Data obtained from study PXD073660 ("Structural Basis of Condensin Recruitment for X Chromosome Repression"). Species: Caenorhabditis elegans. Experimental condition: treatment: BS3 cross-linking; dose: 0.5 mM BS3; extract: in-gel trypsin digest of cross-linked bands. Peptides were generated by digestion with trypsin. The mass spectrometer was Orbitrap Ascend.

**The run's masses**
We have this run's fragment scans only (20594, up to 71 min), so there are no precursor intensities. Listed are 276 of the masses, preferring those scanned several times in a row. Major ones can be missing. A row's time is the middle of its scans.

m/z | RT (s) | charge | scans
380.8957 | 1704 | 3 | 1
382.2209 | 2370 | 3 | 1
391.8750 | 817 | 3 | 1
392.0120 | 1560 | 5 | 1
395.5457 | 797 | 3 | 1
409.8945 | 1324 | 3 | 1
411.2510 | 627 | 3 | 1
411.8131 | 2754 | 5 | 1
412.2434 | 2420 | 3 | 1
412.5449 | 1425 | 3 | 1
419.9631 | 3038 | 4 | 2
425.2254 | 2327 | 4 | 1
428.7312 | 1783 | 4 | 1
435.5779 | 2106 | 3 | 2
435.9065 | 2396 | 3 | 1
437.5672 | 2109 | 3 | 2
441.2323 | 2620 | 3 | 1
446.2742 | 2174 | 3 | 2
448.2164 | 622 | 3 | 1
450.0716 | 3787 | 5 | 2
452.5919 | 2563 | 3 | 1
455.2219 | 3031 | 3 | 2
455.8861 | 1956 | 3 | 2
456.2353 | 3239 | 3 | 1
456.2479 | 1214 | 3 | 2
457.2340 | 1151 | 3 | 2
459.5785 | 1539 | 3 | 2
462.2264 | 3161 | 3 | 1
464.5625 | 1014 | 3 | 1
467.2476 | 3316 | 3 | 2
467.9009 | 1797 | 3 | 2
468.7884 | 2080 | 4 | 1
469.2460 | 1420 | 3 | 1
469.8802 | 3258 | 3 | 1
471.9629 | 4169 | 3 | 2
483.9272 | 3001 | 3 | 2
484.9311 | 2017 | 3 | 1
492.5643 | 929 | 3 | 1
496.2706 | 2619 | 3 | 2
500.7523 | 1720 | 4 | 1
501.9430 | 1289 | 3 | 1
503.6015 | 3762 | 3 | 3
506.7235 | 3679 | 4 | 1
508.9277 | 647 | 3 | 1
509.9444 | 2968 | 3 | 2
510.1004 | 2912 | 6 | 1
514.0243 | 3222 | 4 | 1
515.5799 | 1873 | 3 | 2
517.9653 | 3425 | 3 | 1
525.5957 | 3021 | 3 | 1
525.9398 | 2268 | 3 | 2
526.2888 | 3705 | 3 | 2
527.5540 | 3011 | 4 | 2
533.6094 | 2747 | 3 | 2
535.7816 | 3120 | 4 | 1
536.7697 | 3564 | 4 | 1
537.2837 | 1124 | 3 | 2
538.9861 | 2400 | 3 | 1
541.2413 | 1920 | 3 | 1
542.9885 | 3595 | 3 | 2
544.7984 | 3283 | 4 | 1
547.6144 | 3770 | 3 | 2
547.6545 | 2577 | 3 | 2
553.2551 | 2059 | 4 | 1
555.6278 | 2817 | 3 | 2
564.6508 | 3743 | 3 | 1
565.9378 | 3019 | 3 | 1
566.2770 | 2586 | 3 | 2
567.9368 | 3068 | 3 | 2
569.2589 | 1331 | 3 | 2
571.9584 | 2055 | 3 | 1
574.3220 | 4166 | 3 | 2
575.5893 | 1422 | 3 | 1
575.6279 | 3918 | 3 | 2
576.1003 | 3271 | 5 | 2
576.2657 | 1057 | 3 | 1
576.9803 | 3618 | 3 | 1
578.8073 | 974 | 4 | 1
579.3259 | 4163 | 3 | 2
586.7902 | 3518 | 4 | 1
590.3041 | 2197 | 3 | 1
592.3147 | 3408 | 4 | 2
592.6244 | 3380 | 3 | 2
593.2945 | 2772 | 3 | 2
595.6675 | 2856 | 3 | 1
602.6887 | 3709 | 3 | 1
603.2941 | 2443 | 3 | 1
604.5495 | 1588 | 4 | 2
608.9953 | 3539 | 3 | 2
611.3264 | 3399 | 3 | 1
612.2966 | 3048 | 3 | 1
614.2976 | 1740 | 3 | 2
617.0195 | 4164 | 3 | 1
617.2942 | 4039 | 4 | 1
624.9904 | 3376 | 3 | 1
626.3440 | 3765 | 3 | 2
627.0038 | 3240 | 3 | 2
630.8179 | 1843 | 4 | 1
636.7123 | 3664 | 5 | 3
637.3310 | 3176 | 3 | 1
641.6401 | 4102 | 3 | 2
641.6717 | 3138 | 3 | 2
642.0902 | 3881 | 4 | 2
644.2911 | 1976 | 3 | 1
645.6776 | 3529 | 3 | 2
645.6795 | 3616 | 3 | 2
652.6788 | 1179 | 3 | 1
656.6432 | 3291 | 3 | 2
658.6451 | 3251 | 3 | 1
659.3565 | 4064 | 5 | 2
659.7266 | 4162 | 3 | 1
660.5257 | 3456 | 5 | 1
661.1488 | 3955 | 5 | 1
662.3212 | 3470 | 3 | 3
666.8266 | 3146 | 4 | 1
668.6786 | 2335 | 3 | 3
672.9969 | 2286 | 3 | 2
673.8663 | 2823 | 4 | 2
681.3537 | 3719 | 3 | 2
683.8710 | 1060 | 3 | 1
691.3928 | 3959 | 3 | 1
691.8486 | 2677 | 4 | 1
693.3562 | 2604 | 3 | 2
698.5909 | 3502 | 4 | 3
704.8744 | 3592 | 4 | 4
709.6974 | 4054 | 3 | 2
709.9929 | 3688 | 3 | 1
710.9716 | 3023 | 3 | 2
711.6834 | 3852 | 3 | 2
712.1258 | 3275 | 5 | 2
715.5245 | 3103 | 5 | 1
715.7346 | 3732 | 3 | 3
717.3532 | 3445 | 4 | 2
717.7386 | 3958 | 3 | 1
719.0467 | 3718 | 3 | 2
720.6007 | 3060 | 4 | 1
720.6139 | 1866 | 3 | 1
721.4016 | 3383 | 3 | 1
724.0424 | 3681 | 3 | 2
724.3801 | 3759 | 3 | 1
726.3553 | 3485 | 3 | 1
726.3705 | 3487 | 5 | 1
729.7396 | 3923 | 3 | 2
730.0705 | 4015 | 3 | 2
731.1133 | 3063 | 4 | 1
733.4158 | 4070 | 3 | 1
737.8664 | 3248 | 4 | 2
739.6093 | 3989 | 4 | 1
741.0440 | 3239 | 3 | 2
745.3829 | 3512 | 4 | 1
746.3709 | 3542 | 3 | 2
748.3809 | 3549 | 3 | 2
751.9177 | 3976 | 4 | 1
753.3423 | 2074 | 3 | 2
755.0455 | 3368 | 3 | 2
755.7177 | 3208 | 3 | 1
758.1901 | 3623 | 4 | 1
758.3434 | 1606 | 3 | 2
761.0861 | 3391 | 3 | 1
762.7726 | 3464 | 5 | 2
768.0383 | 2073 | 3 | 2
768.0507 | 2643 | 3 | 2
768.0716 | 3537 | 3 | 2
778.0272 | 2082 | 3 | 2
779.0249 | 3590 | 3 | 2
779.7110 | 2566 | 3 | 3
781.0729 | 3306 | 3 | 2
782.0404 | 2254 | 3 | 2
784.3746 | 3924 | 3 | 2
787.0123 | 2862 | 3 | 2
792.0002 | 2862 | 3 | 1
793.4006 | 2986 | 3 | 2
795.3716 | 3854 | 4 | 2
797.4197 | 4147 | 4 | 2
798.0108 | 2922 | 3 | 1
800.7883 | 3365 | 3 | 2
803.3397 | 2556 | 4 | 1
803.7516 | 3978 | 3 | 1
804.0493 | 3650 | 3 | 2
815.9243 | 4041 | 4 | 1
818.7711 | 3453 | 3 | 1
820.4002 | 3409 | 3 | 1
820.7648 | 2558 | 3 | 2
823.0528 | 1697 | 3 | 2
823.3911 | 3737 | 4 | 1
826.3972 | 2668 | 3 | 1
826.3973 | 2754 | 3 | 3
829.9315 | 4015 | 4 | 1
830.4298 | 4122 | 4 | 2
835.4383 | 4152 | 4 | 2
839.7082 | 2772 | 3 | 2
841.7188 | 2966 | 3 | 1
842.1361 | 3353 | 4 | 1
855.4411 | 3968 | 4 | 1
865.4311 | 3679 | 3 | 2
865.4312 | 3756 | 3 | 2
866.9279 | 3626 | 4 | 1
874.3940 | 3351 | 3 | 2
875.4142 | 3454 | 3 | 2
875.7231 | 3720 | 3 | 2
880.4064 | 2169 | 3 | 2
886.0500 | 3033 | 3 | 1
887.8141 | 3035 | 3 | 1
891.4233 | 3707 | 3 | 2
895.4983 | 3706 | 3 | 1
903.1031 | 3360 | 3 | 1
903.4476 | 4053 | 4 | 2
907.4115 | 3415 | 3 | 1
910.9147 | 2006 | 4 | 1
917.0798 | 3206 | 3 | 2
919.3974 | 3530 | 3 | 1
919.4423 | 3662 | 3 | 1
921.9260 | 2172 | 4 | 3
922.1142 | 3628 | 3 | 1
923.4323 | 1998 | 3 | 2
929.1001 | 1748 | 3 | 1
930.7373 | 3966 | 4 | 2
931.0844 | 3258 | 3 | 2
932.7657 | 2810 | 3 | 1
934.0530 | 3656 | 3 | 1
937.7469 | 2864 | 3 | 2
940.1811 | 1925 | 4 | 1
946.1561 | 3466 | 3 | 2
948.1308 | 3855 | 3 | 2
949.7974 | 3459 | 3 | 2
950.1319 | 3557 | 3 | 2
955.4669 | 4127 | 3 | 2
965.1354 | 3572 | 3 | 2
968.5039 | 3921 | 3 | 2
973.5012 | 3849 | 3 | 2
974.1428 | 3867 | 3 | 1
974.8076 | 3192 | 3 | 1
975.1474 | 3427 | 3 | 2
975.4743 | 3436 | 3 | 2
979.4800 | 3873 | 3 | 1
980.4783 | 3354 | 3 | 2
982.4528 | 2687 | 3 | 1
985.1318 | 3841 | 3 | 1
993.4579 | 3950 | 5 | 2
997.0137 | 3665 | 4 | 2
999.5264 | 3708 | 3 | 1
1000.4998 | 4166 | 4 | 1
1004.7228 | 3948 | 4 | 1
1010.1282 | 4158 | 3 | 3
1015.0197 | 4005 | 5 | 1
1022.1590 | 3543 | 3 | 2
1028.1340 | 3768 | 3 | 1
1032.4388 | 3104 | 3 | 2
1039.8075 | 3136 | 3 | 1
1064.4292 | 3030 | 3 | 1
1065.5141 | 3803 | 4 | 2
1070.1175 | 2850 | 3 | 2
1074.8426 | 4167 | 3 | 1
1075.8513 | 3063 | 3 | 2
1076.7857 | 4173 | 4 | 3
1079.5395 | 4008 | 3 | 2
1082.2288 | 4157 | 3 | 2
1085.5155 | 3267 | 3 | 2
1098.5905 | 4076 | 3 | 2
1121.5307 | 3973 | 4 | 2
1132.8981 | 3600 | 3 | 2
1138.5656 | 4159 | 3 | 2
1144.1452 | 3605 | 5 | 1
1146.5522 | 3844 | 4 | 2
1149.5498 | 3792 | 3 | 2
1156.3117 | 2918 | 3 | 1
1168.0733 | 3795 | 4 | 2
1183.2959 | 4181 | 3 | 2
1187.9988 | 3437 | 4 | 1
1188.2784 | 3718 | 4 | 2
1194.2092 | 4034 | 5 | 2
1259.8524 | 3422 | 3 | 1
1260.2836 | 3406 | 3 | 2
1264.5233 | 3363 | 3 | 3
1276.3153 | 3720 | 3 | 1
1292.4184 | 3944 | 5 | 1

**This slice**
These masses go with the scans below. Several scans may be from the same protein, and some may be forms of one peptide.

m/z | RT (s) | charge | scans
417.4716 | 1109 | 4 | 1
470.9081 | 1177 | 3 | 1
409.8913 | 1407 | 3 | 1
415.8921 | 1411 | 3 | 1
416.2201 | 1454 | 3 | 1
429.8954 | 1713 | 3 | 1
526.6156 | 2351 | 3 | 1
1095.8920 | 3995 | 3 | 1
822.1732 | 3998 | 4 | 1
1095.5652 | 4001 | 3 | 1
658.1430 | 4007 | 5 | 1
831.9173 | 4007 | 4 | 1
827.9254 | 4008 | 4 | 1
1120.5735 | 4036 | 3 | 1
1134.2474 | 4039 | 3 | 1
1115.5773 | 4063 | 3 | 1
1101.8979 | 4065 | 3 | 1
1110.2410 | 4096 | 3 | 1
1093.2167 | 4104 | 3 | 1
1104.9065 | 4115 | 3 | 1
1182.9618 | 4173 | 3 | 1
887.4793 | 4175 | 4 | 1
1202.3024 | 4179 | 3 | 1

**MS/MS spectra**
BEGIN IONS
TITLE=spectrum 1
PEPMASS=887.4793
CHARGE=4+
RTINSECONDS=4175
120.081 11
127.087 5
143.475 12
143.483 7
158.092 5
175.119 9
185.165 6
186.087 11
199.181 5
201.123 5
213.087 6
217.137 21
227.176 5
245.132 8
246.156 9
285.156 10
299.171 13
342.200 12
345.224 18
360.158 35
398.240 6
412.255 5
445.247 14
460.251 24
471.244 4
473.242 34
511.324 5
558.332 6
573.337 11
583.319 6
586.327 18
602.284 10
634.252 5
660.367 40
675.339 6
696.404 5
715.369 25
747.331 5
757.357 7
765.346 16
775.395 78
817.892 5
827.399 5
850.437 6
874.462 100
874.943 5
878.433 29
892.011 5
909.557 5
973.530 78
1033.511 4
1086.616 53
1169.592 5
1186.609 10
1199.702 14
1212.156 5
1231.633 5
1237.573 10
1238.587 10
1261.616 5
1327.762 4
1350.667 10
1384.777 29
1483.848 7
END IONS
Leading candidate: MIDLIEYPDFISNTILNAVGQILVVDSLDVAR (confidence 90%)
From: Mitotic chromosome and X-chromosome-associated protein mix-1 (mix-1, Q09591)
Fragment ions: [(120.081, "F immonium"), (158.092, "y1-NH3"), (175.119, "y1"), (186.087, "int NA"), (199.181, "int LI-CO"), (201.123, "int IS"), (213.087, "int PD"), (217.137, "a2"), (227.176, "int LI"), (245.132, "b2"), (246.156, "y2"), (285.156, "int NAV"), (299.171, "int LNA"), (342.200, "int IDL"), (345.224, "y3"), (360.158, "b3"), (398.240, "int LNAV"), (412.255, "int ILNA"), (445.247, "a4"), (460.251, "y4"), (471.244, "int DLIE"), (473.242, "b4"), (558.332, "a5"), (573.337, "y5"), (586.327, "b5"), (660.367, "y6"), (715.369, "b6"), (775.395, "y7"), (850.437, "a7"), (874.462, "y8"), (878.433, "b7"), (973.530, "y9"), (1086.616, "y10"), (1199.702, "y11"), (1237.573, "b10"), (1238.587, "b10 iso1"), (1327.762, "y12"), (1350.667, "b11"), (1384.777, "y13"), (1483.848, "y14")]

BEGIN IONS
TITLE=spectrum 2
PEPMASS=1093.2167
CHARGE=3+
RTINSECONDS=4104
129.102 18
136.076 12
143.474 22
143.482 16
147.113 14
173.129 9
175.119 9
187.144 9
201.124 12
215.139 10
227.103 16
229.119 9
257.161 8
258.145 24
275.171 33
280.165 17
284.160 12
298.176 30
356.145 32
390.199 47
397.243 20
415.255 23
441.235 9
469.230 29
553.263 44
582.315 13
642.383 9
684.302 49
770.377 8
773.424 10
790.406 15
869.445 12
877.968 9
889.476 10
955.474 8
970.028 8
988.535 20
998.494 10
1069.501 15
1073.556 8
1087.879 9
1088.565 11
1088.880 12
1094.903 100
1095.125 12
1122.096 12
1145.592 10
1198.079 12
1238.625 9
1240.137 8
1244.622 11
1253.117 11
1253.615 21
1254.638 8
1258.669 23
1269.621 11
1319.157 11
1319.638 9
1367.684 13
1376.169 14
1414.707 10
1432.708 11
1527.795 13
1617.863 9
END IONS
Leading candidate: MKPGC[Trioxidation]EQFAVAADIALGGVLGNVVVSTQDIAR (confidence 30%); else anything else (confidence 70%)
From: Mitotic chromosome and X-chromosome-associated protein mix-1 (mix-1, Q09591), if the peptide is right
Fragment ions: [(175.119, "y1"), (229.119, "y4-NH3++"), (790.406, "y7"), (889.476, "y8"), (988.535, "y9"), (1244.622, "b25++"), (1258.669, "y12"), (1432.708, "y28++")]

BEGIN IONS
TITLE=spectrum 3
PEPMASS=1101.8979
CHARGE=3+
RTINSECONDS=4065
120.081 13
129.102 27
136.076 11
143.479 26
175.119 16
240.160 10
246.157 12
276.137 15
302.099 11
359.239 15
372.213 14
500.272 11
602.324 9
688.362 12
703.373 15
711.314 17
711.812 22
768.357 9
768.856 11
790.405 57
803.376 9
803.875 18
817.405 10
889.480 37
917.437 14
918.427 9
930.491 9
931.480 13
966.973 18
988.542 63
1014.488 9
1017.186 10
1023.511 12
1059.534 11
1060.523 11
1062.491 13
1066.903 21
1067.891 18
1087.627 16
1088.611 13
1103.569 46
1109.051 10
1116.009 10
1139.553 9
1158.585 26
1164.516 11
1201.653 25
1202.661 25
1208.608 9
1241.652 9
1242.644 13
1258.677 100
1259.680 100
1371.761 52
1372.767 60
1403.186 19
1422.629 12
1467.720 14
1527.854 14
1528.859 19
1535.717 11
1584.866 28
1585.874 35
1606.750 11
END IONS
Leading candidate: M[Oxidation]KPGC[Carbamidomethyl]EQ[Deamidated]FAVAADIALGGVLGNVVVSTQDIAR (confidence 30%); else anything else (confidence 70%)
From: Mitotic chromosome and X-chromosome-associated protein mix-1 (mix-1, Q09591), if the peptide is right
Fragment ions: [(120.081, "F immonium"), (175.119, "y1"), (246.157, "y2"), (276.137, "b2"), (359.239, "y3"), (602.324, "y5"), (703.373, "y6"), (711.812, "b13++"), (768.357, "b14++"), (768.856, "b14++ iso1"), (790.405, "y7"), (803.875, "b15++"), (889.480, "y8"), (917.437, "b18++"), (966.973, "b19++"), (988.542, "y9"), (1014.488, "b20-H2O++"), (1023.511, "b20++"), (1087.627, "y10"), (1109.051, "b22++"), (1158.585, "b23++"), (1201.653, "y11"), (1202.661, "y11 iso1"), (1241.652, "y12-NH3"), (1258.677, "y12"), (1259.680, "y12 iso1"), (1371.761, "y13"), (1372.767, "y13 iso1"), (1422.629, "b13"), (1527.854, "y15"), (1528.859, "y15 iso1"), (1535.717, "b14"), (1584.866, "y16"), (1585.874, "y16 iso1"), (1606.750, "b15")]

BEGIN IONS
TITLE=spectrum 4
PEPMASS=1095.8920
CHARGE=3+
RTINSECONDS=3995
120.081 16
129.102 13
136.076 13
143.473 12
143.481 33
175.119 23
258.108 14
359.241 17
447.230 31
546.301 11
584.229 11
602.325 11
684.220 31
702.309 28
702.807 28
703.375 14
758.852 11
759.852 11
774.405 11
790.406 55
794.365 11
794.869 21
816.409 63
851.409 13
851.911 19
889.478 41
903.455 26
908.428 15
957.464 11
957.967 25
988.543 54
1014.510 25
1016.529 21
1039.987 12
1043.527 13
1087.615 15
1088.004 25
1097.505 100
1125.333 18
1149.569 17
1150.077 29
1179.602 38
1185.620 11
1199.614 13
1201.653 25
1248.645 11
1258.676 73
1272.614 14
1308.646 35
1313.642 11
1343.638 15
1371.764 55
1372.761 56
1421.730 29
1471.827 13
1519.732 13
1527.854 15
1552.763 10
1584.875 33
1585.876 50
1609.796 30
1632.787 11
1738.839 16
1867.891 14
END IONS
Leading candidate: M[Oxidation]KPGC[Carbamidomethyl]EQ[Ammonia-loss]FAVAADIALGGVLGNVVVSTQDIAR (confidence 50%); else MKP[Oxidation]GC[Carbamidomethyl]EQ[Ammonia-loss]FAVAADIALGGVLGNVVVSTQDIAR (confidence 10%); else anything else (confidence 40%)
The site of the modification is ambiguous.
From: Mitotic chromosome and X-chromosome-associated protein mix-1 (mix-1, Q09591), if the peptide is right
Fragment ions for the first candidate: [(120.081, "F immonium"), (175.119, "y1"), (258.108, "int AAD"), (359.241, "y3"), (602.325, "y5"), (702.807, "b13++"), (703.375, "y6"), (790.406, "y7"), (794.869, "b15++"), (851.409, "b16++"), (851.911, "b16++ iso1"), (889.478, "y8"), (908.428, "b18++"), (957.967, "b19++"), (988.543, "y9"), (1014.510, "b20++"), (1087.615, "y10"), (1149.569, "b23++"), (1150.077, "b23++ iso1"), (1201.653, "y11"), (1248.645, "b25++"), (1258.676, "y12"), (1371.764, "y13"), (1372.761, "y13 iso1"), (1527.854, "y15"), (1584.875, "y16"), (1585.876, "y16 iso1")]

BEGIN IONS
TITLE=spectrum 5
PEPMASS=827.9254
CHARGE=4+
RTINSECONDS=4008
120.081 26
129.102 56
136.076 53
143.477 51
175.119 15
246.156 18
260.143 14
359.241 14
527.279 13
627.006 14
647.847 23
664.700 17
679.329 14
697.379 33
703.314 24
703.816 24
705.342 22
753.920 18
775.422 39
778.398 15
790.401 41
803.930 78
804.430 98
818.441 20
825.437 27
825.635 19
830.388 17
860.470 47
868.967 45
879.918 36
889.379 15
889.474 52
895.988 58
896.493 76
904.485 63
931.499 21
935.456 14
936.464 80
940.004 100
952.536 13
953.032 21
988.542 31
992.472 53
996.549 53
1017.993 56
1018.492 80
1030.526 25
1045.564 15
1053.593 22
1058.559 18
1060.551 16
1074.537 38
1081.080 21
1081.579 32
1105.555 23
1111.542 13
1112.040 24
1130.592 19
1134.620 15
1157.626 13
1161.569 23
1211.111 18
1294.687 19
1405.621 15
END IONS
Leading candidate: not identified

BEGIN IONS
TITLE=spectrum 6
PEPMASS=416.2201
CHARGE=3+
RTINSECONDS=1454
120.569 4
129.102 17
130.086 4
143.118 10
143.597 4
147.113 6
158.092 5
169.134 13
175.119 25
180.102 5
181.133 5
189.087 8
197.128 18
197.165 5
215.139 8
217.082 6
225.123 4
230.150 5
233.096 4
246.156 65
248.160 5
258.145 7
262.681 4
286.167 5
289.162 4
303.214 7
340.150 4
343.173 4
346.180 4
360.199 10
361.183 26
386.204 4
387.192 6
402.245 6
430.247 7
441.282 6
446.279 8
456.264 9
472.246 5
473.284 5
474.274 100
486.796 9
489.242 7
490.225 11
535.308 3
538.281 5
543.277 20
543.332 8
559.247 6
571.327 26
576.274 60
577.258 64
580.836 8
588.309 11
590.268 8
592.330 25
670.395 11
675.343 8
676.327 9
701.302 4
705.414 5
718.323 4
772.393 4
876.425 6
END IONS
Leading candidate: KTMIPVSEN[Deamidated]AR (confidence 99%)
From: Mitotic chromosome and X-chromosome-associated protein mix-1 (mix-1, Q09591)
Fragment ions: [(158.092, "y1-NH3"), (169.134, "int PV-CO"), (175.119, "y1"), (189.087, "int SE-CO"), (197.128, "int PV"), (217.082, "int SE"), (230.150, "b2"), (233.096, "int TM"), (246.156, "y2"), (286.167, "b5++"), (343.173, "y3-H2O"), (346.180, "int TMI"), (361.183, "y3"), (387.192, "y7++"), (446.279, "a4"), (456.264, "b4-H2O"), (474.274, "b4"), (490.225, "y4"), (543.332, "a5"), (559.247, "y5-H2O"), (571.327, "b5"), (577.258, "y5"), (670.395, "b6"), (676.327, "y6")]

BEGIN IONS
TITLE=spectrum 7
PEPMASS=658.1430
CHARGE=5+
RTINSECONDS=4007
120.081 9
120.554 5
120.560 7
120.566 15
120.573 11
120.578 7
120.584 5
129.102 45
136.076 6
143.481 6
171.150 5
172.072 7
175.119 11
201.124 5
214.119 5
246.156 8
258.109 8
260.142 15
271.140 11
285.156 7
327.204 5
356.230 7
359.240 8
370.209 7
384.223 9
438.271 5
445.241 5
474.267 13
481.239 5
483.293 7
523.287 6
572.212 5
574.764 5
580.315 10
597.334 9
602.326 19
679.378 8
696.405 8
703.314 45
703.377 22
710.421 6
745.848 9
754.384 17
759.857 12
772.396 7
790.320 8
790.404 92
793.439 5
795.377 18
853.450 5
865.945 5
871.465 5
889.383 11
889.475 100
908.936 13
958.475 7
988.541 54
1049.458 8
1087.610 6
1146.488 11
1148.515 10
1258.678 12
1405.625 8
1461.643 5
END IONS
Leading candidate: MKPGC[Carbamidomethyl]EQFAVAADIALGGVLGNVVVSTQDIAR (confidence 99%)
From: Mitotic chromosome and X-chromosome-associated protein mix-1 (mix-1, Q09591)
Fragment ions: [(120.081, "F immonium"), (172.072, "int GN"), (175.119, "y1"), (214.119, "int NV"), (246.156, "y2"), (258.109, "int EQ"), (260.142, "b2"), (271.140, "int GNV"), (285.156, "int LGN"), (327.204, "int LGGV"), (359.240, "y3"), (370.209, "int GNVV"), (384.223, "int VLGN"), (445.241, "y8++"), (474.267, "y4"), (572.212, "int PGC[Carbamidomethyl]EQ"), (574.764, "b10++"), (602.326, "y5"), (703.314, "b13++"), (703.377, "y6"), (759.857, "b14++"), (772.396, "y7-H2O"), (790.404, "y7"), (795.377, "b15++"), (871.465, "y8-H2O"), (889.475, "y8"), (908.936, "b18++"), (958.475, "b19++"), (988.541, "y9"), (1049.458, "b9"), (1087.610, "y10"), (1148.515, "b10"), (1258.678, "y12"), (1405.625, "b13")]

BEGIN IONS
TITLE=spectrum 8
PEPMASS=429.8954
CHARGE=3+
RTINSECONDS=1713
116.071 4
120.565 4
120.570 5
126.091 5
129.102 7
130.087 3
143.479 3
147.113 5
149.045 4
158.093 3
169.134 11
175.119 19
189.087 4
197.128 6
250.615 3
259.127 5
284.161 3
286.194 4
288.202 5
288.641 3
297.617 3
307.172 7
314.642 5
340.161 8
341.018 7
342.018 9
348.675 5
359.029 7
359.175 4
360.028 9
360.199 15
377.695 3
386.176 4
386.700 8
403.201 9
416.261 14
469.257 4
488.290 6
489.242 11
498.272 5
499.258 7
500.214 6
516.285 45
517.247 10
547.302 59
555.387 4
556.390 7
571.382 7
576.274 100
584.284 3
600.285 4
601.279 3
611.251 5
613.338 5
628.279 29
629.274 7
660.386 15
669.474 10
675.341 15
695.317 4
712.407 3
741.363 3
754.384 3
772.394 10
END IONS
Leading candidate: unassigned

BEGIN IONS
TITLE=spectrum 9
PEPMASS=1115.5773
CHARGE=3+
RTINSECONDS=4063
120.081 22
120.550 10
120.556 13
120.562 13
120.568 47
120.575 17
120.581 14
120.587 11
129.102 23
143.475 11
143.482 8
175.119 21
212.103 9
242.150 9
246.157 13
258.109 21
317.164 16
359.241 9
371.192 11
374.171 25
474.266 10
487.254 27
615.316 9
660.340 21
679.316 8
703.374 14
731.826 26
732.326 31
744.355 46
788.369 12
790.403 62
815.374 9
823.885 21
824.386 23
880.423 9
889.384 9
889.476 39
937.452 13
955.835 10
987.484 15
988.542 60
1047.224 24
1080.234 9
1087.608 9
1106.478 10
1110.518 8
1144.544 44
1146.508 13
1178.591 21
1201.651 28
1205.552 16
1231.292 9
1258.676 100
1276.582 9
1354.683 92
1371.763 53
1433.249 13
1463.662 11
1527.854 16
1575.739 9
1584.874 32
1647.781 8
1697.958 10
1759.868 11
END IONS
Against scan 7, the neutral mass is about 58.03 Da heavier. Recurring here: scan 7's y3, y4, y6, y7, y8, y9, y10 and y12. Shifted by that mass, divided by the ion's charge: scan 7's b13 to 1463.662, b13++ to 732.326, b15++ to 824.386, b19++ to 987.484.
Leading candidate: M[Oxidation]K[Trimethyl]PGC[Carbamidomethyl]EQFAVAADIALGGVLGNVVVSTQDIAR (confidence 65%); else MK[Trimethyl]P[Oxidation]GC[Carbamidomethyl]EQFAVAADIALGGVLGNVVVSTQDIAR (confidence 20%); else anything else (confidence 15%)
The site of the modification is ambiguous.
From: Mitotic chromosome and X-chromosome-associated protein mix-1 (mix-1, Q09591)
Fragment ions for the first candidate: [(120.081, "F immonium"), (175.119, "y1"), (242.150, "int AVA"), (246.157, "y2"), (258.109, "int EQ"), (359.241, "y3"), (371.192, "int AADI"), (474.266, "y4"), (703.374, "y6"), (732.326, "b13++"), (790.403, "y7"), (824.386, "b15++"), (889.384, "b7"), (889.476, "y8"), (987.484, "b19++"), (988.542, "y9"), (1087.608, "y10"), (1201.651, "y11"), (1258.676, "y12"), (1371.763, "y13"), (1463.662, "b13"), (1527.854, "y15"), (1584.874, "y16"), (1647.781, "b15"), (1697.958, "y17")]

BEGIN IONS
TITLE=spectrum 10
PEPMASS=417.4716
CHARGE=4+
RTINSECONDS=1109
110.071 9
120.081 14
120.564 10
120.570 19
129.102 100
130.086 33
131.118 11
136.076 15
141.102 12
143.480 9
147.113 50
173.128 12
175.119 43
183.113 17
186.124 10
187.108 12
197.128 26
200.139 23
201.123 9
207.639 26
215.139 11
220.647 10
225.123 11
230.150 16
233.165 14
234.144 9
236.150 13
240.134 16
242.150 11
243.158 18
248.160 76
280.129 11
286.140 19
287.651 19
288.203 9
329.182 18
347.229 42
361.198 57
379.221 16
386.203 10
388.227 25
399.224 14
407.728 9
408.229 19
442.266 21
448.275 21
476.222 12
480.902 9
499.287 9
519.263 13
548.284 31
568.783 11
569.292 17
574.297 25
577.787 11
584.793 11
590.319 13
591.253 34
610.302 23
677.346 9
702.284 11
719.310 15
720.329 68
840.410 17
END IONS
Leading candidate: AKEIAEK[Carbamidomethyl]YNDTVTK (confidence 35%); else AKEIAE[Carbamidomethyl]KYNDTVTK (confidence 15%); else AKE[Carbamidomethyl]IAEKYNDTVTK (confidence 10%); else [Carbamidomethyl]-AKEIAEKYNDTVTK (confidence 10%); else anything else (confidence 30%)
The site of the modification is ambiguous.
From: Mitotic chromosome and X-chromosome-associated protein mix-1 (mix-1, Q09591), if the peptide is right
Fragment ions for the first candidate: [(129.102, "y1-H2O"), (130.086, "y1-NH3"), (136.076, "Y immonium"), (147.113, "y1"), (183.113, "b2-NH3"), (200.139, "b2"), (230.150, "y2-H2O"), (248.160, "y2"), (329.182, "b3"), (347.229, "y3"), (386.203, "int AEK[Carbamidomethyl]"), (442.266, "b4"), (448.275, "y4"), (499.287, "int IAEK[Carbamidomethyl]"), (568.783, "y9-H2O++"), (577.787, "y9++"), (610.302, "b10++"), (677.346, "y6"), (840.410, "y7")]

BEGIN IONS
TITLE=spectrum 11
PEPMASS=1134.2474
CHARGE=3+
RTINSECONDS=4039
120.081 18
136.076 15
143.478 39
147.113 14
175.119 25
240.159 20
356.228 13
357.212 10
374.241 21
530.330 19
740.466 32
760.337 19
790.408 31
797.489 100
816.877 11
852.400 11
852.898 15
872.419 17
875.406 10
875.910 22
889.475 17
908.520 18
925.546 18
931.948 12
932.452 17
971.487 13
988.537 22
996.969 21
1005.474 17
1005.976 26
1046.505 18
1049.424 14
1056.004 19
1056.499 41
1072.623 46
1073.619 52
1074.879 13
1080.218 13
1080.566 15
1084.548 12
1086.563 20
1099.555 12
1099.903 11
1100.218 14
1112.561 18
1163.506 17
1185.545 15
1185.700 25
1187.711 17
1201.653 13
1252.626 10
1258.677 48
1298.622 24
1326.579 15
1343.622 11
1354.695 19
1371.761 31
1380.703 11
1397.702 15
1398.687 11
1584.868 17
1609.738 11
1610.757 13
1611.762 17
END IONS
Leading candidate: MK[Glutaryl]PGC[Carbamidomethyl]EQFAVAADIALGGVLGNVVVSTQDIAR (confidence 25%); else anything else (confidence 75%)
From: Mitotic chromosome and X-chromosome-associated protein mix-1 (mix-1, Q09591), if the peptide is right
Fragment ions: [(120.081, "F immonium"), (175.119, "y1"), (760.337, "b13++"), (790.408, "y7"), (816.877, "b14++"), (852.400, "b15++"), (852.898, "b15++ iso1"), (889.475, "y8"), (988.537, "y9"), (1163.506, "b9"), (1201.653, "y11"), (1258.677, "y12"), (1371.761, "y13"), (1584.868, "y16")]

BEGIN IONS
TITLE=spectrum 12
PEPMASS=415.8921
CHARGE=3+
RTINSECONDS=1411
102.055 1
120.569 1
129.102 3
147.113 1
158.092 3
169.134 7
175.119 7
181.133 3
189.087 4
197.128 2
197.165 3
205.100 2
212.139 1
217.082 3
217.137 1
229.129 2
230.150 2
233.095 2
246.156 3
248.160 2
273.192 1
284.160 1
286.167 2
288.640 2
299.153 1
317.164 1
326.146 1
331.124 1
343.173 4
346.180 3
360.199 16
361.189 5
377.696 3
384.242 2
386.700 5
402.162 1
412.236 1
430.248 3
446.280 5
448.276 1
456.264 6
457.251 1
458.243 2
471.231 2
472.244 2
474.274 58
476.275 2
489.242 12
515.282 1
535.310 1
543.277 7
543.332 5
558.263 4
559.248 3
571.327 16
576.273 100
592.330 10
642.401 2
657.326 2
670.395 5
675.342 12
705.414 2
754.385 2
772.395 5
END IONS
Relative to scan 6, the neutral mass is about 0.98 Da lighter. The peaks in common include that scan's b2, b4, b5, b5++, b6, y1 and y2. Shifted by that mass, divided by the ion's charge: that scan's y3 to 360.199, y4 to 489.242, y5 to 576.273, y6 to 675.342, y7++ to 386.700.
Leading candidate: KTMIPVSENAR (confidence 99%)
From: Mitotic chromosome and X-chromosome-associated protein mix-1 (mix-1, Q09591)
Fragment ions: [(102.055, "E immonium"), (158.092, "y1-NH3"), (169.134, "int PV-CO"), (175.119, "y1"), (189.087, "int SE-CO"), (197.128, "int PV"), (205.100, "int TM-CO"), (212.139, "b2-H2O"), (217.082, "int SE"), (229.129, "y2-NH3"), (230.150, "b2"), (233.095, "int TM"), (246.156, "y2"), (284.160, "int PVS"), (286.167, "b5++"), (288.640, "y5++"), (331.124, "int SEN"), (343.173, "y3-NH3"), (346.180, "int TMI"), (360.199, "y3"), (361.189, "b3"), (377.696, "y7-H2O++"), (386.700, "y7++"), (402.162, "int SENA"), (446.280, "a4"), (456.264, "b4-H2O"), (457.251, "b4-NH3"), (471.231, "y4-H2O"), (474.274, "b4"), (489.242, "y4"), (543.332, "a5"), (558.263, "y5-H2O"), (559.248, "y5-NH3"), (571.327, "b5"), (576.273, "y5"), (642.401, "a6"), (657.326, "y6-H2O"), (670.395, "b6"), (675.342, "y6"), (754.385, "y7-H2O"), (772.395, "y7")]
Looks chimeric with: KEDVAIGSSITK/3 at m/z 416.57, with y1 147.113, y2 248.160, y4 448.276, y5 535.310, b5 543.277, y6 592.330, y7 705.414

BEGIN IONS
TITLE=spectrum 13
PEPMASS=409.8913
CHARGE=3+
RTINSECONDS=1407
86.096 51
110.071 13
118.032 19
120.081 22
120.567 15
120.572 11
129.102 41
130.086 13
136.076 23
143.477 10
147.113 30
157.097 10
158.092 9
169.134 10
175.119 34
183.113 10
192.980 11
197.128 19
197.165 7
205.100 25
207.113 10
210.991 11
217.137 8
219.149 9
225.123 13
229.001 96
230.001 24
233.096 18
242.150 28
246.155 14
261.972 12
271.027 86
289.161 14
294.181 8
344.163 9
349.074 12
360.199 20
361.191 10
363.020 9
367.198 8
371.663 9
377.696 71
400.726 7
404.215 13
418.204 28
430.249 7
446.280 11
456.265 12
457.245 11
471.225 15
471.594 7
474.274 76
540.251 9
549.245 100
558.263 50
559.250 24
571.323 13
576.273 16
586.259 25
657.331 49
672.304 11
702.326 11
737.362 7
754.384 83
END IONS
Against scan 12, this peptide measures about 18.00 Da lighter. The peaks in common include scan 12's b3, b4, b5, y1, y2 and y3. Shifted by that mass, divided by the ion's charge: scan 12's y5 to 558.263, y6 to 657.331, y7 to 754.384, y7++ to 377.696.
Leading candidate: KTMIPVSE[Dehydrated]NAR (confidence 70%); else KTMIPVS[Dehydrated]ENAR (confidence 15%)
The site of the modification is ambiguous.
From: Mitotic chromosome and X-chromosome-associated protein mix-1 (mix-1, Q09591)
Fragment ions for the first candidate: [(86.096, "L/I immonium"), (158.092, "y1-NH3"), (175.119, "y1"), (246.155, "y2"), (344.163, "b3-NH3"), (360.199, "y3"), (361.191, "b3"), (377.696, "y7++"), (404.215, "parent-NH3+++"), (446.280, "a4"), (456.265, "b4-H2O"), (457.245, "b4-NH3"), (474.274, "b4"), (540.251, "y5-H2O"), (558.263, "y5"), (571.323, "b5"), (657.331, "y6"), (737.362, "y7-NH3"), (754.384, "y7")]

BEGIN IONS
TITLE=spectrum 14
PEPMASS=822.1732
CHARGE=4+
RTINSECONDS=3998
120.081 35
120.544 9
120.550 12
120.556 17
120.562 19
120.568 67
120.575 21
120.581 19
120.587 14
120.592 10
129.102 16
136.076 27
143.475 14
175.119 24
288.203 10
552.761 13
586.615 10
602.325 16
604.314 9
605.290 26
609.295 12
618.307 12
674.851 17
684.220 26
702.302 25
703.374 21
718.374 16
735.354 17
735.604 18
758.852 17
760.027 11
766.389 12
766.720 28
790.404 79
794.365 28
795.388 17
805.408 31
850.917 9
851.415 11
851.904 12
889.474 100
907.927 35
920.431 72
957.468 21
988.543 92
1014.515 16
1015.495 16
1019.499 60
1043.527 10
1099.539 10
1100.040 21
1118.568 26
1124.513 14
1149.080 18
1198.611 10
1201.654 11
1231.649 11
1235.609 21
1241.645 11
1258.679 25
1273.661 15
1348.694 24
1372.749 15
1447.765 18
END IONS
Leading candidate: M[Oxidation]KPGC[Carbamidomethyl]EQ[Ammonia-loss]FAVAADIALGGVLGNVVVSTQDIAR (confidence 25%); else MKP[Oxidation]GC[Carbamidomethyl]EQ[Ammonia-loss]FAVAADIALGGVLGNVVVSTQDIAR (confidence 5%); else anything else (confidence 70%)
The site of the modification is ambiguous.
From: Mitotic chromosome and X-chromosome-associated protein mix-1 (mix-1, Q09591), if the peptide is right
Fragment ions for the first candidate: [(120.081, "F immonium"), (175.119, "y1"), (602.325, "y5"), (703.374, "y6"), (790.404, "y7"), (851.415, "b16++"), (889.474, "y8"), (988.543, "y9"), (1014.515, "b20++"), (1100.040, "b22++"), (1201.654, "y11"), (1241.645, "y12-NH3"), (1258.679, "y12")]

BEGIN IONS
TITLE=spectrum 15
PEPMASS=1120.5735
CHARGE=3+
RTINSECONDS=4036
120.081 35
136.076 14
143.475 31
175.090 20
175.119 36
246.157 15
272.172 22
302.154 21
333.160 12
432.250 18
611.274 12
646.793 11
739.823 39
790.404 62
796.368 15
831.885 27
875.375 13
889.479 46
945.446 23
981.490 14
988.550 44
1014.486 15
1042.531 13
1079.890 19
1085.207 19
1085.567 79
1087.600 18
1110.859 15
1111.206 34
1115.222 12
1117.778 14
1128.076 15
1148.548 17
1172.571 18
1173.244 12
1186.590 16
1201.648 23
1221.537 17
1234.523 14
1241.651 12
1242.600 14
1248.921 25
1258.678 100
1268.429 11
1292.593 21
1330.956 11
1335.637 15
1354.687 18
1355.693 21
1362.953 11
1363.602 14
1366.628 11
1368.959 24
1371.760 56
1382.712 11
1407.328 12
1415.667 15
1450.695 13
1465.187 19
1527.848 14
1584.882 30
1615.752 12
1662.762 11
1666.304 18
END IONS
Compared with scan 7, the neutral mass is about 73.02 Da heavier. Shared peaks include scan 7's y1, y2, y7, y8, y9, y10 and y12. Shifted by that mass, divided by the ion's charge: scan 7's b2 to 333.160, b10 to 1221.537, b10++ to 611.274, b13++ to 739.823, b14++ to 796.368.
Leading candidate: M[Oxidation]K[Carbamidomethyl]PGC[Carbamidomethyl]EQFAVAADIALGGVLGNVVVSTQDIAR (confidence 65%); else [Carbamidomethyl]-M[Oxidation]KPGC[Carbamidomethyl]EQFAVAADIALGGVLGNVVVSTQDIAR (confidence 5%); else anything else (confidence 30%)
The site of the modification is ambiguous.
From: Mitotic chromosome and X-chromosome-associated protein mix-1 (mix-1, Q09591), if the peptide is right
Fragment ions for the first candidate: [(120.081, "F immonium"), (175.119, "y1"), (246.157, "y2"), (333.160, "b2"), (611.274, "b10++"), (646.793, "b11++"), (739.823, "b13++"), (790.404, "y7"), (796.368, "b14++"), (831.885, "b15++"), (889.479, "y8"), (945.446, "b18++"), (988.550, "y9"), (1042.531, "b20-H2O++"), (1087.600, "y10"), (1186.590, "b23++"), (1201.648, "y11"), (1221.537, "b10"), (1241.651, "y12-NH3"), (1258.678, "y12"), (1292.593, "b11"), (1363.602, "b12"), (1371.760, "y13"), (1527.848, "y15"), (1584.882, "y16"), (1662.762, "b15")]

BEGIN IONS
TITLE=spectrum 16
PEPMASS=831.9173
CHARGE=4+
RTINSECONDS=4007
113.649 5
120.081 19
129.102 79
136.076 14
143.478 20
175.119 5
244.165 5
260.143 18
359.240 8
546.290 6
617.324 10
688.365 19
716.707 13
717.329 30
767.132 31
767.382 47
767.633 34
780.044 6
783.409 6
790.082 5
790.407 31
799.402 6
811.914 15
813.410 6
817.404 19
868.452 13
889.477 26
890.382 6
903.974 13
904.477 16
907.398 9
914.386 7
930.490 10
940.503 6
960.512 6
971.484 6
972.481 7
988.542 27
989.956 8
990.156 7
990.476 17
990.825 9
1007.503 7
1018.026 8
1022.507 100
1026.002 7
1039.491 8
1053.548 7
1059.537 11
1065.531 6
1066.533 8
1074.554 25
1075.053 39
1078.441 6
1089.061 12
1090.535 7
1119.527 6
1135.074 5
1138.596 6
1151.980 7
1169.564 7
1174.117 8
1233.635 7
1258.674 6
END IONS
Leading candidate: unknown

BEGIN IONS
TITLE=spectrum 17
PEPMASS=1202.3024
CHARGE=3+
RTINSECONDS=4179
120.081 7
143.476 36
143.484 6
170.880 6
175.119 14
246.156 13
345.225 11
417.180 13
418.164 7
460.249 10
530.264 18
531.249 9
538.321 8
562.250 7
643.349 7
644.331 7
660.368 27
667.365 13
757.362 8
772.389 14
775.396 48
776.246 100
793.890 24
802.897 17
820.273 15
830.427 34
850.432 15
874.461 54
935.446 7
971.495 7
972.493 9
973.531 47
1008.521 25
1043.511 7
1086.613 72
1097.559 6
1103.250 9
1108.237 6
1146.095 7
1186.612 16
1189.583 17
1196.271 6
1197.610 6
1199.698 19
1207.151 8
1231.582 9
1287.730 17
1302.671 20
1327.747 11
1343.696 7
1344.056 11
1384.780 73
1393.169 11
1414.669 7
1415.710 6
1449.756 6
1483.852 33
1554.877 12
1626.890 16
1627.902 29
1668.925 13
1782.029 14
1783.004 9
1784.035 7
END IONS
Leading candidate: [Acetyl]-M[Oxidation]IDLIEYPDFISNTILNAVGQILVVDSLDVAR (confidence 45%); else anything else (confidence 55%)
From: Mitotic chromosome and X-chromosome-associated protein mix-1 (mix-1, Q09591), if the peptide is right
Fragment ions: [(120.081, "F immonium"), (175.119, "y1"), (246.156, "y2"), (345.225, "y3"), (418.164, "b3"), (460.249, "y4"), (531.249, "b4"), (643.349, "y6-NH3"), (644.331, "b5"), (660.368, "y6"), (775.396, "y7"), (874.461, "y8"), (973.531, "y9"), (1086.613, "y10"), (1199.698, "y11"), (1231.582, "b10-CH4SO"), (1327.747, "y12"), (1384.780, "y13"), (1483.852, "y14"), (1554.877, "y15"), (1668.925, "y16"), (1782.029, "y17")]

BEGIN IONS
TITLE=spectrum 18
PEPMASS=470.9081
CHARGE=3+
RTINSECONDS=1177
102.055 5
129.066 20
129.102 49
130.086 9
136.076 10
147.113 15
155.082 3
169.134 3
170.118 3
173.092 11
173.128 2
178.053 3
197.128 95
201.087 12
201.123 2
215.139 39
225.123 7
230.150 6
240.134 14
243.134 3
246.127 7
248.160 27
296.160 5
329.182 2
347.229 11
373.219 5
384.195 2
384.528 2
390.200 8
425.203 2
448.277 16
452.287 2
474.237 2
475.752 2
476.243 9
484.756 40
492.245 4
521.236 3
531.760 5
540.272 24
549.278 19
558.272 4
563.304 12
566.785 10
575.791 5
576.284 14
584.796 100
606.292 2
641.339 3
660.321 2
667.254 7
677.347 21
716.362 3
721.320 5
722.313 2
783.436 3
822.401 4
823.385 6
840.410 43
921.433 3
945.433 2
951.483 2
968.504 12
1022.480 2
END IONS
Leading candidate: EIAEKYNDTVTK (confidence 99%)
From: Mitotic chromosome and X-chromosome-associated protein mix-1 (mix-1, Q09591)
Fragment ions: [(102.055, "a1"), (129.102, "y1-H2O"), (130.086, "y1-NH3"), (136.076, "Y immonium"), (147.113, "y1"), (173.092, "int AE-CO"), (173.128, "int TV-CO"), (201.087, "int AE"), (201.123, "int TV"), (215.139, "a2"), (225.123, "b2-H2O"), (230.150, "y2-H2O"), (243.134, "b2"), (248.160, "y2"), (296.160, "b3-H2O"), (329.182, "int AEK"), (347.229, "y3"), (390.200, "y10+++"), (425.203, "b4-H2O"), (448.277, "y4"), (475.752, "y8-H2O++"), (476.243, "y8-NH3++"), (484.756, "y8++"), (492.245, "int AEKY"), (521.236, "int KYND"), (540.272, "y9-H2O++"), (549.278, "y9++"), (563.304, "y5"), (575.791, "y10-H2O++"), (576.284, "y10-NH3++"), (584.796, "y10++"), (641.339, "y11++"), (660.321, "y6-NH3"), (677.347, "y6"), (716.362, "b6-H2O"), (822.401, "y7-H2O"), (823.385, "y7-NH3"), (840.410, "y7"), (945.433, "b8-H2O"), (951.483, "y8-NH3"), (968.504, "y8")]

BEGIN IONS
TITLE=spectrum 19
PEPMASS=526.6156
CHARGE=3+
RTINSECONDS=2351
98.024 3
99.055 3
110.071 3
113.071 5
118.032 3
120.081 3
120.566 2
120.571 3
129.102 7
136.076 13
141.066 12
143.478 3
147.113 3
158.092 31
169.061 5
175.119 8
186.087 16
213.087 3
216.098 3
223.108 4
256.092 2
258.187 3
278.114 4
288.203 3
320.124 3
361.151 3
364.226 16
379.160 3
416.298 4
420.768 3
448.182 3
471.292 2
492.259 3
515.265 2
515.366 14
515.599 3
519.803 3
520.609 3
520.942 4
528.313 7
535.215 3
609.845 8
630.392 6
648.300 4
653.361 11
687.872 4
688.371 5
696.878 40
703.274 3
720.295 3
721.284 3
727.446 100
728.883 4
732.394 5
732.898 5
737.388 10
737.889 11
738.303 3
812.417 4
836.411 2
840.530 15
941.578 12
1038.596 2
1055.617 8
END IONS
Leading candidate: NASSYNTLPDVKLR (confidence 99%)
From: Mitotic chromosome and X-chromosome-associated protein mix-1 (mix-1, Q09591)
Fragment ions: [(136.076, "Y immonium"), (158.092, "a2"), (169.061, "b2-NH3"), (175.119, "y1"), (186.087, "b2"), (213.087, "int PD"), (216.098, "int NT"), (256.092, "b3-NH3"), (258.187, "y4++"), (278.114, "int YN"), (288.203, "y2"), (361.151, "int YNT-H2O"), (364.226, "y6++"), (379.160, "int YNT"), (416.298, "y3"), (420.768, "y7++"), (471.292, "y8++"), (515.366, "y4"), (519.803, "y9-NH3++"), (520.609, "parent-H2O+++"), (520.942, "parent-NH3+++"), (528.313, "y9++"), (609.845, "y10++"), (630.392, "y5"), (653.361, "y11++"), (687.872, "y12-H2O++"), (688.371, "y12-H2O++ iso1"), (696.878, "y12++"), (720.295, "b7-H2O"), (721.284, "b7-NH3"), (727.446, "y6"), (732.394, "y13++"), (732.898, "y13++ iso1"), (738.303, "b7"), (840.530, "y7"), (941.578, "y8"), (1038.596, "y9-NH3"), (1055.617, "y9")]

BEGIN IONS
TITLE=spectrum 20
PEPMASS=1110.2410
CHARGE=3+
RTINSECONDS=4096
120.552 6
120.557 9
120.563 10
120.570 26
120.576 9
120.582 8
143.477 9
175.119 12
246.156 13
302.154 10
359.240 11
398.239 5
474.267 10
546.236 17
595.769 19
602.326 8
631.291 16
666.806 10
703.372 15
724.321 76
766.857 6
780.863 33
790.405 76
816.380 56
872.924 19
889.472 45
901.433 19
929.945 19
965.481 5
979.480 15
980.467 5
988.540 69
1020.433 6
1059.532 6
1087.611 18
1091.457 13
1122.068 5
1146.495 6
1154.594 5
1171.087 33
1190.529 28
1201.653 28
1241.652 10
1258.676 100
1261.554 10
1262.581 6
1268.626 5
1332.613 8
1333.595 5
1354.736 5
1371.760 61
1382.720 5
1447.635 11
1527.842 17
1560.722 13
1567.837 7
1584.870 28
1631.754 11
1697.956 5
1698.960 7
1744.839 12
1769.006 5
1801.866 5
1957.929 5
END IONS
Leading candidate: [Delta:H(2)C(2)]-M[Oxidation]KPGC[Carbamidomethyl]EQFAVAADIALGGVLGNVVVSTQDIAR (confidence 30%); else anything else (confidence 70%)
From: Mitotic chromosome and X-chromosome-associated protein mix-1 (mix-1, Q09591), if the peptide is right
Fragment ions: [(175.119, "y1"), (246.156, "y2"), (302.154, "b2"), (359.240, "y3"), (474.267, "y4"), (546.236, "b9++"), (595.769, "b10++"), (602.326, "y5"), (631.291, "b11++"), (666.806, "b12++"), (703.372, "y6"), (724.321, "b13++"), (780.863, "b14++"), (790.405, "y7"), (816.380, "b15++"), (872.924, "b16++"), (889.472, "y8"), (901.433, "b17++"), (929.945, "b18++"), (979.480, "b19++"), (988.540, "y9"), (1020.433, "b8"), (1087.611, "y10"), (1091.457, "b9"), (1171.087, "b23++"), (1190.529, "b10"), (1201.653, "y11"), (1241.652, "y12-NH3"), (1258.676, "y12"), (1332.613, "b12"), (1354.736, "y13-NH3"), (1371.760, "y13"), (1447.635, "b13"), (1527.842, "y15"), (1560.722, "b14"), (1567.837, "y16-NH3"), (1584.870, "y16"), (1631.754, "b15"), (1697.956, "y17"), (1698.960, "y17 iso1"), (1744.839, "b16"), (1769.006, "y18"), (1801.866, "b17")]

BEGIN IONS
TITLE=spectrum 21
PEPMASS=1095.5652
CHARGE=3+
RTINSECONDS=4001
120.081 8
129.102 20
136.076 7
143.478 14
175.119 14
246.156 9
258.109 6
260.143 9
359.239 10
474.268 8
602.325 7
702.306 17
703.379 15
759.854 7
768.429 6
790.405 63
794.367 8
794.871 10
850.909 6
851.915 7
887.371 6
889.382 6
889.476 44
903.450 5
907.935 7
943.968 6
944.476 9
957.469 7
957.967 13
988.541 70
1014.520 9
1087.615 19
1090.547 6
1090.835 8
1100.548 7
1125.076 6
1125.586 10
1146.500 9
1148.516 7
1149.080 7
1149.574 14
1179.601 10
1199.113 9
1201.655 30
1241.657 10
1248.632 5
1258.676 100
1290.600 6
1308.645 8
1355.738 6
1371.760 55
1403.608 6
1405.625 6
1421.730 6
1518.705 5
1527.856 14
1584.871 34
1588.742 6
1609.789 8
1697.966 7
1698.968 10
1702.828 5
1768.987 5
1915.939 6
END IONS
Compared with scan 7, this peptide measures about 2.00 Da lighter. Shared peaks include scan 7's y4, y5, y6, y7, y8, y9, y10 and y12. Shifted by that mass, divided by the ion's charge: that scan's b10 to 1146.500, b13 to 1403.608, b13++ to 702.306, b15++ to 794.367, b18++ to 907.935.
Leading candidate: MKP[Oxidation]GC[Carbamidomethyl]E[Dehydrated]QFAVAADIALGGVLGNVVVSTQDIAR (confidence 60%); else M[Oxidation]KPGC[Carbamidomethyl]E[Dehydrated]QFAVAADIALGGVLGNVVVSTQDIAR (confidence 20%); else M[Oxidation]KPGC[Carbamidomethyl]EQFAVAAD[Dehydrated]IALGGVLGNVVVSTQDIAR (confidence 5%); else anything else (confidence 15%)
The site of the modification is ambiguous.
From: Mitotic chromosome and X-chromosome-associated protein mix-1 (mix-1, Q09591)
Fragment ions for the first candidate: [(120.081, "F immonium"), (175.119, "y1"), (246.156, "y2"), (258.109, "int AAD"), (260.143, "b2"), (359.239, "y3"), (474.268, "y4"), (602.325, "y5"), (702.306, "b13++"), (703.379, "y6"), (790.405, "y7"), (794.367, "b15++"), (794.871, "b15++ iso1"), (850.909, "b16++"), (889.476, "y8"), (907.935, "b18++"), (957.469, "b19++"), (957.967, "b19++ iso1"), (988.541, "y9"), (1087.615, "y10"), (1090.547, "b22-H2O++"), (1146.500, "b10"), (1149.080, "b23++"), (1149.574, "b23++ iso1"), (1201.655, "y11"), (1241.657, "y12-NH3"), (1258.676, "y12"), (1371.760, "y13"), (1403.608, "b13"), (1527.856, "y15"), (1584.871, "y16"), (1697.966, "y17"), (1698.968, "y17 iso1"), (1768.987, "y18")]

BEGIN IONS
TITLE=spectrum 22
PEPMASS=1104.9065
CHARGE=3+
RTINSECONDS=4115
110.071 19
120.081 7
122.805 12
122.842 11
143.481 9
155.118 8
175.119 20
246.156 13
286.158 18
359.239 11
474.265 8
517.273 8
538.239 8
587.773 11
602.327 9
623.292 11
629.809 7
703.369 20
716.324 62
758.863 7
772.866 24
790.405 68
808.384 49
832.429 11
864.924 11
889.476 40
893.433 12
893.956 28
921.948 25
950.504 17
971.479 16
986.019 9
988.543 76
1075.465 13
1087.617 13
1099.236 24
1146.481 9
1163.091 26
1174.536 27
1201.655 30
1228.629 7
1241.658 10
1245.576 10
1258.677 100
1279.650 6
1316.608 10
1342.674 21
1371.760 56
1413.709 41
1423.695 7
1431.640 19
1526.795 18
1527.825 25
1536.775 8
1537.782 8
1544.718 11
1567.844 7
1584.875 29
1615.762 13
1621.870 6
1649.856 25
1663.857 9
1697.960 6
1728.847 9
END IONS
Leading candidate: no confident match

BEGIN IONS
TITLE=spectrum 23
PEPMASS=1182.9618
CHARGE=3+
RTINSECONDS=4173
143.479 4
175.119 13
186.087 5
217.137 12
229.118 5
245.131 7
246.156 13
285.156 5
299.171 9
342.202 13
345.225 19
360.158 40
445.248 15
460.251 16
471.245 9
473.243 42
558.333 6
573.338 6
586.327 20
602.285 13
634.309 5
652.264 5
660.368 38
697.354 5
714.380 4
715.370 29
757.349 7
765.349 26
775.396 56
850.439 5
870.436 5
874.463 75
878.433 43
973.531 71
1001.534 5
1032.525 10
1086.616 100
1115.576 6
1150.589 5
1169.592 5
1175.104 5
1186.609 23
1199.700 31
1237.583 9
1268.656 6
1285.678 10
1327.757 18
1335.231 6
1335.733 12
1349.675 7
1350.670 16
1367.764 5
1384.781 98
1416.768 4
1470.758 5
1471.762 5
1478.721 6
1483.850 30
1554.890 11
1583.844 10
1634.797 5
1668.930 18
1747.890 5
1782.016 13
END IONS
Same neutral mass as scan 1, at another charge and at about the same time. The peaks in common include scan 1's y7, y8, y9, y10, y11, y12, y13 and y14.
Leading candidate: MIDLIEYPDFISNTILNAVGQILVVDSLDVAR (confidence 99%)
From: Mitotic chromosome and X-chromosome-associated protein mix-1 (mix-1, Q09591)
Fragment ions: [(175.119, "y1"), (186.087, "int NA"), (217.137, "a2"), (229.118, "int ID"), (245.131, "b2"), (246.156, "y2"), (285.156, "int NAV"), (299.171, "int LNA"), (342.202, "int IDL"), (345.225, "y3"), (360.158, "b3"), (445.248, "a4"), (460.251, "y4"), (471.245, "int DLIE"), (473.243, "b4"), (558.333, "a5"), (573.338, "y5"), (586.327, "b5"), (660.368, "y6"), (697.354, "b6-H2O"), (715.370, "b6"), (775.396, "y7"), (850.439, "a7"), (874.463, "y8"), (878.433, "b7"), (973.531, "y9"), (1086.616, "y10"), (1199.700, "y11"), (1237.583, "b10"), (1327.757, "y12"), (1335.231, "y25++"), (1335.733, "y25++ iso1"), (1350.670, "b11"), (1367.764, "y13-NH3"), (1384.781, "y13"), (1416.768, "y26++"), (1483.850, "y14"), (1554.890, "y15"), (1668.930, "y16"), (1782.016, "y17")]

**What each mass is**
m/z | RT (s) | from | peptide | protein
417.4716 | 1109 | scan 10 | AKEIAEK[Carbamidomethyl]YNDTVTK (only a guess) | mix-1, if the peptide is right
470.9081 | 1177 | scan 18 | EIAEKYNDTVTK | mix-1
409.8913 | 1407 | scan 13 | KTMIPVSE[Dehydrated]NAR (site uncertain) | mix-1
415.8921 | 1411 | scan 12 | KTMIPVSENAR | mix-1
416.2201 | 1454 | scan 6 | KTMIPVSEN[Deamidated]AR | mix-1
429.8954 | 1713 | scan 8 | unknown | -
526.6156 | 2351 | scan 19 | NASSYNTLPDVKLR | mix-1
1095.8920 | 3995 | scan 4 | M[Oxidation]KPGC[Carbamidomethyl]EQ[Ammonia-loss]FAVAADIALGGVLGNVVVSTQDIAR (uncertain) | mix-1, if the peptide is right
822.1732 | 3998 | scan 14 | M[Oxidation]KPGC[Carbamidomethyl]EQ[Ammonia-loss]FAVAADIALGGVLGNVVVSTQDIAR (only a guess) | mix-1, if the peptide is right
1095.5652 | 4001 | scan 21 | MKP[Oxidation]GC[Carbamidomethyl]E[Dehydrated]QFAVAADIALGGVLGNVVVSTQDIAR (site uncertain) | mix-1
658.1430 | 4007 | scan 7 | MKPGC[Carbamidomethyl]EQFAVAADIALGGVLGNVVVSTQDIAR | mix-1
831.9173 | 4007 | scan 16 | unknown | -
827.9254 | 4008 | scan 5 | unknown | -
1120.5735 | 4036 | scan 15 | M[Oxidation]K[Carbamidomethyl]PGC[Carbamidomethyl]EQFAVAADIALGGVLGNVVVSTQDIAR (uncertain) | mix-1, if the peptide is right
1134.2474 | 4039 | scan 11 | MK[Glutaryl]PGC[Carbamidomethyl]EQFAVAADIALGGVLGNVVVSTQDIAR (only a guess) | mix-1, if the peptide is right
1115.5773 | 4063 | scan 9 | M[Oxidation]K[Trimethyl]PGC[Carbamidomethyl]EQFAVAADIALGGVLGNVVVSTQDIAR (site uncertain) | mix-1
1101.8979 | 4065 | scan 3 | M[Oxidation]KPGC[Carbamidomethyl]EQ[Deamidated]FAVAADIALGGVLGNVVVSTQDIAR (only a guess) | mix-1, if the peptide is right
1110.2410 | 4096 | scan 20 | [Delta:H(2)C(2)]-M[Oxidation]KPGC[Carbamidomethyl]EQFAVAADIALGGVLGNVVVSTQDIAR (only a guess) | mix-1, if the peptide is right
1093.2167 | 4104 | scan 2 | MKPGC[Trioxidation]EQFAVAADIALGGVLGNVVVSTQDIAR (only a guess) | mix-1, if the peptide is right
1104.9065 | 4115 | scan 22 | unknown | -
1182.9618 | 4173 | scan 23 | MIDLIEYPDFISNTILNAVGQILVVDSLDVAR | mix-1
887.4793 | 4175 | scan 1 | MIDLIEYPDFISNTILNAVGQILVVDSLDVAR | mix-1
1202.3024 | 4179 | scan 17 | [Acetyl]-M[Oxidation]IDLIEYPDFISNTILNAVGQILVVDSLDVAR (only a guess) | mix-1, if the peptide is right

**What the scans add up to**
- Scans 1, 6, 7, 9, 12, 13, 18, 19, 21 and 23: 5 peptides of Mitotic chromosome and X-chromosome-associated protein mix-1 (mix-1, Q09591). These scans cover residues 537-568, 580-604 and 608-651 of its 1244 residues. Scans 2, 3, 4, 10, 11, 14, 15, 17 and 20 may belong here too.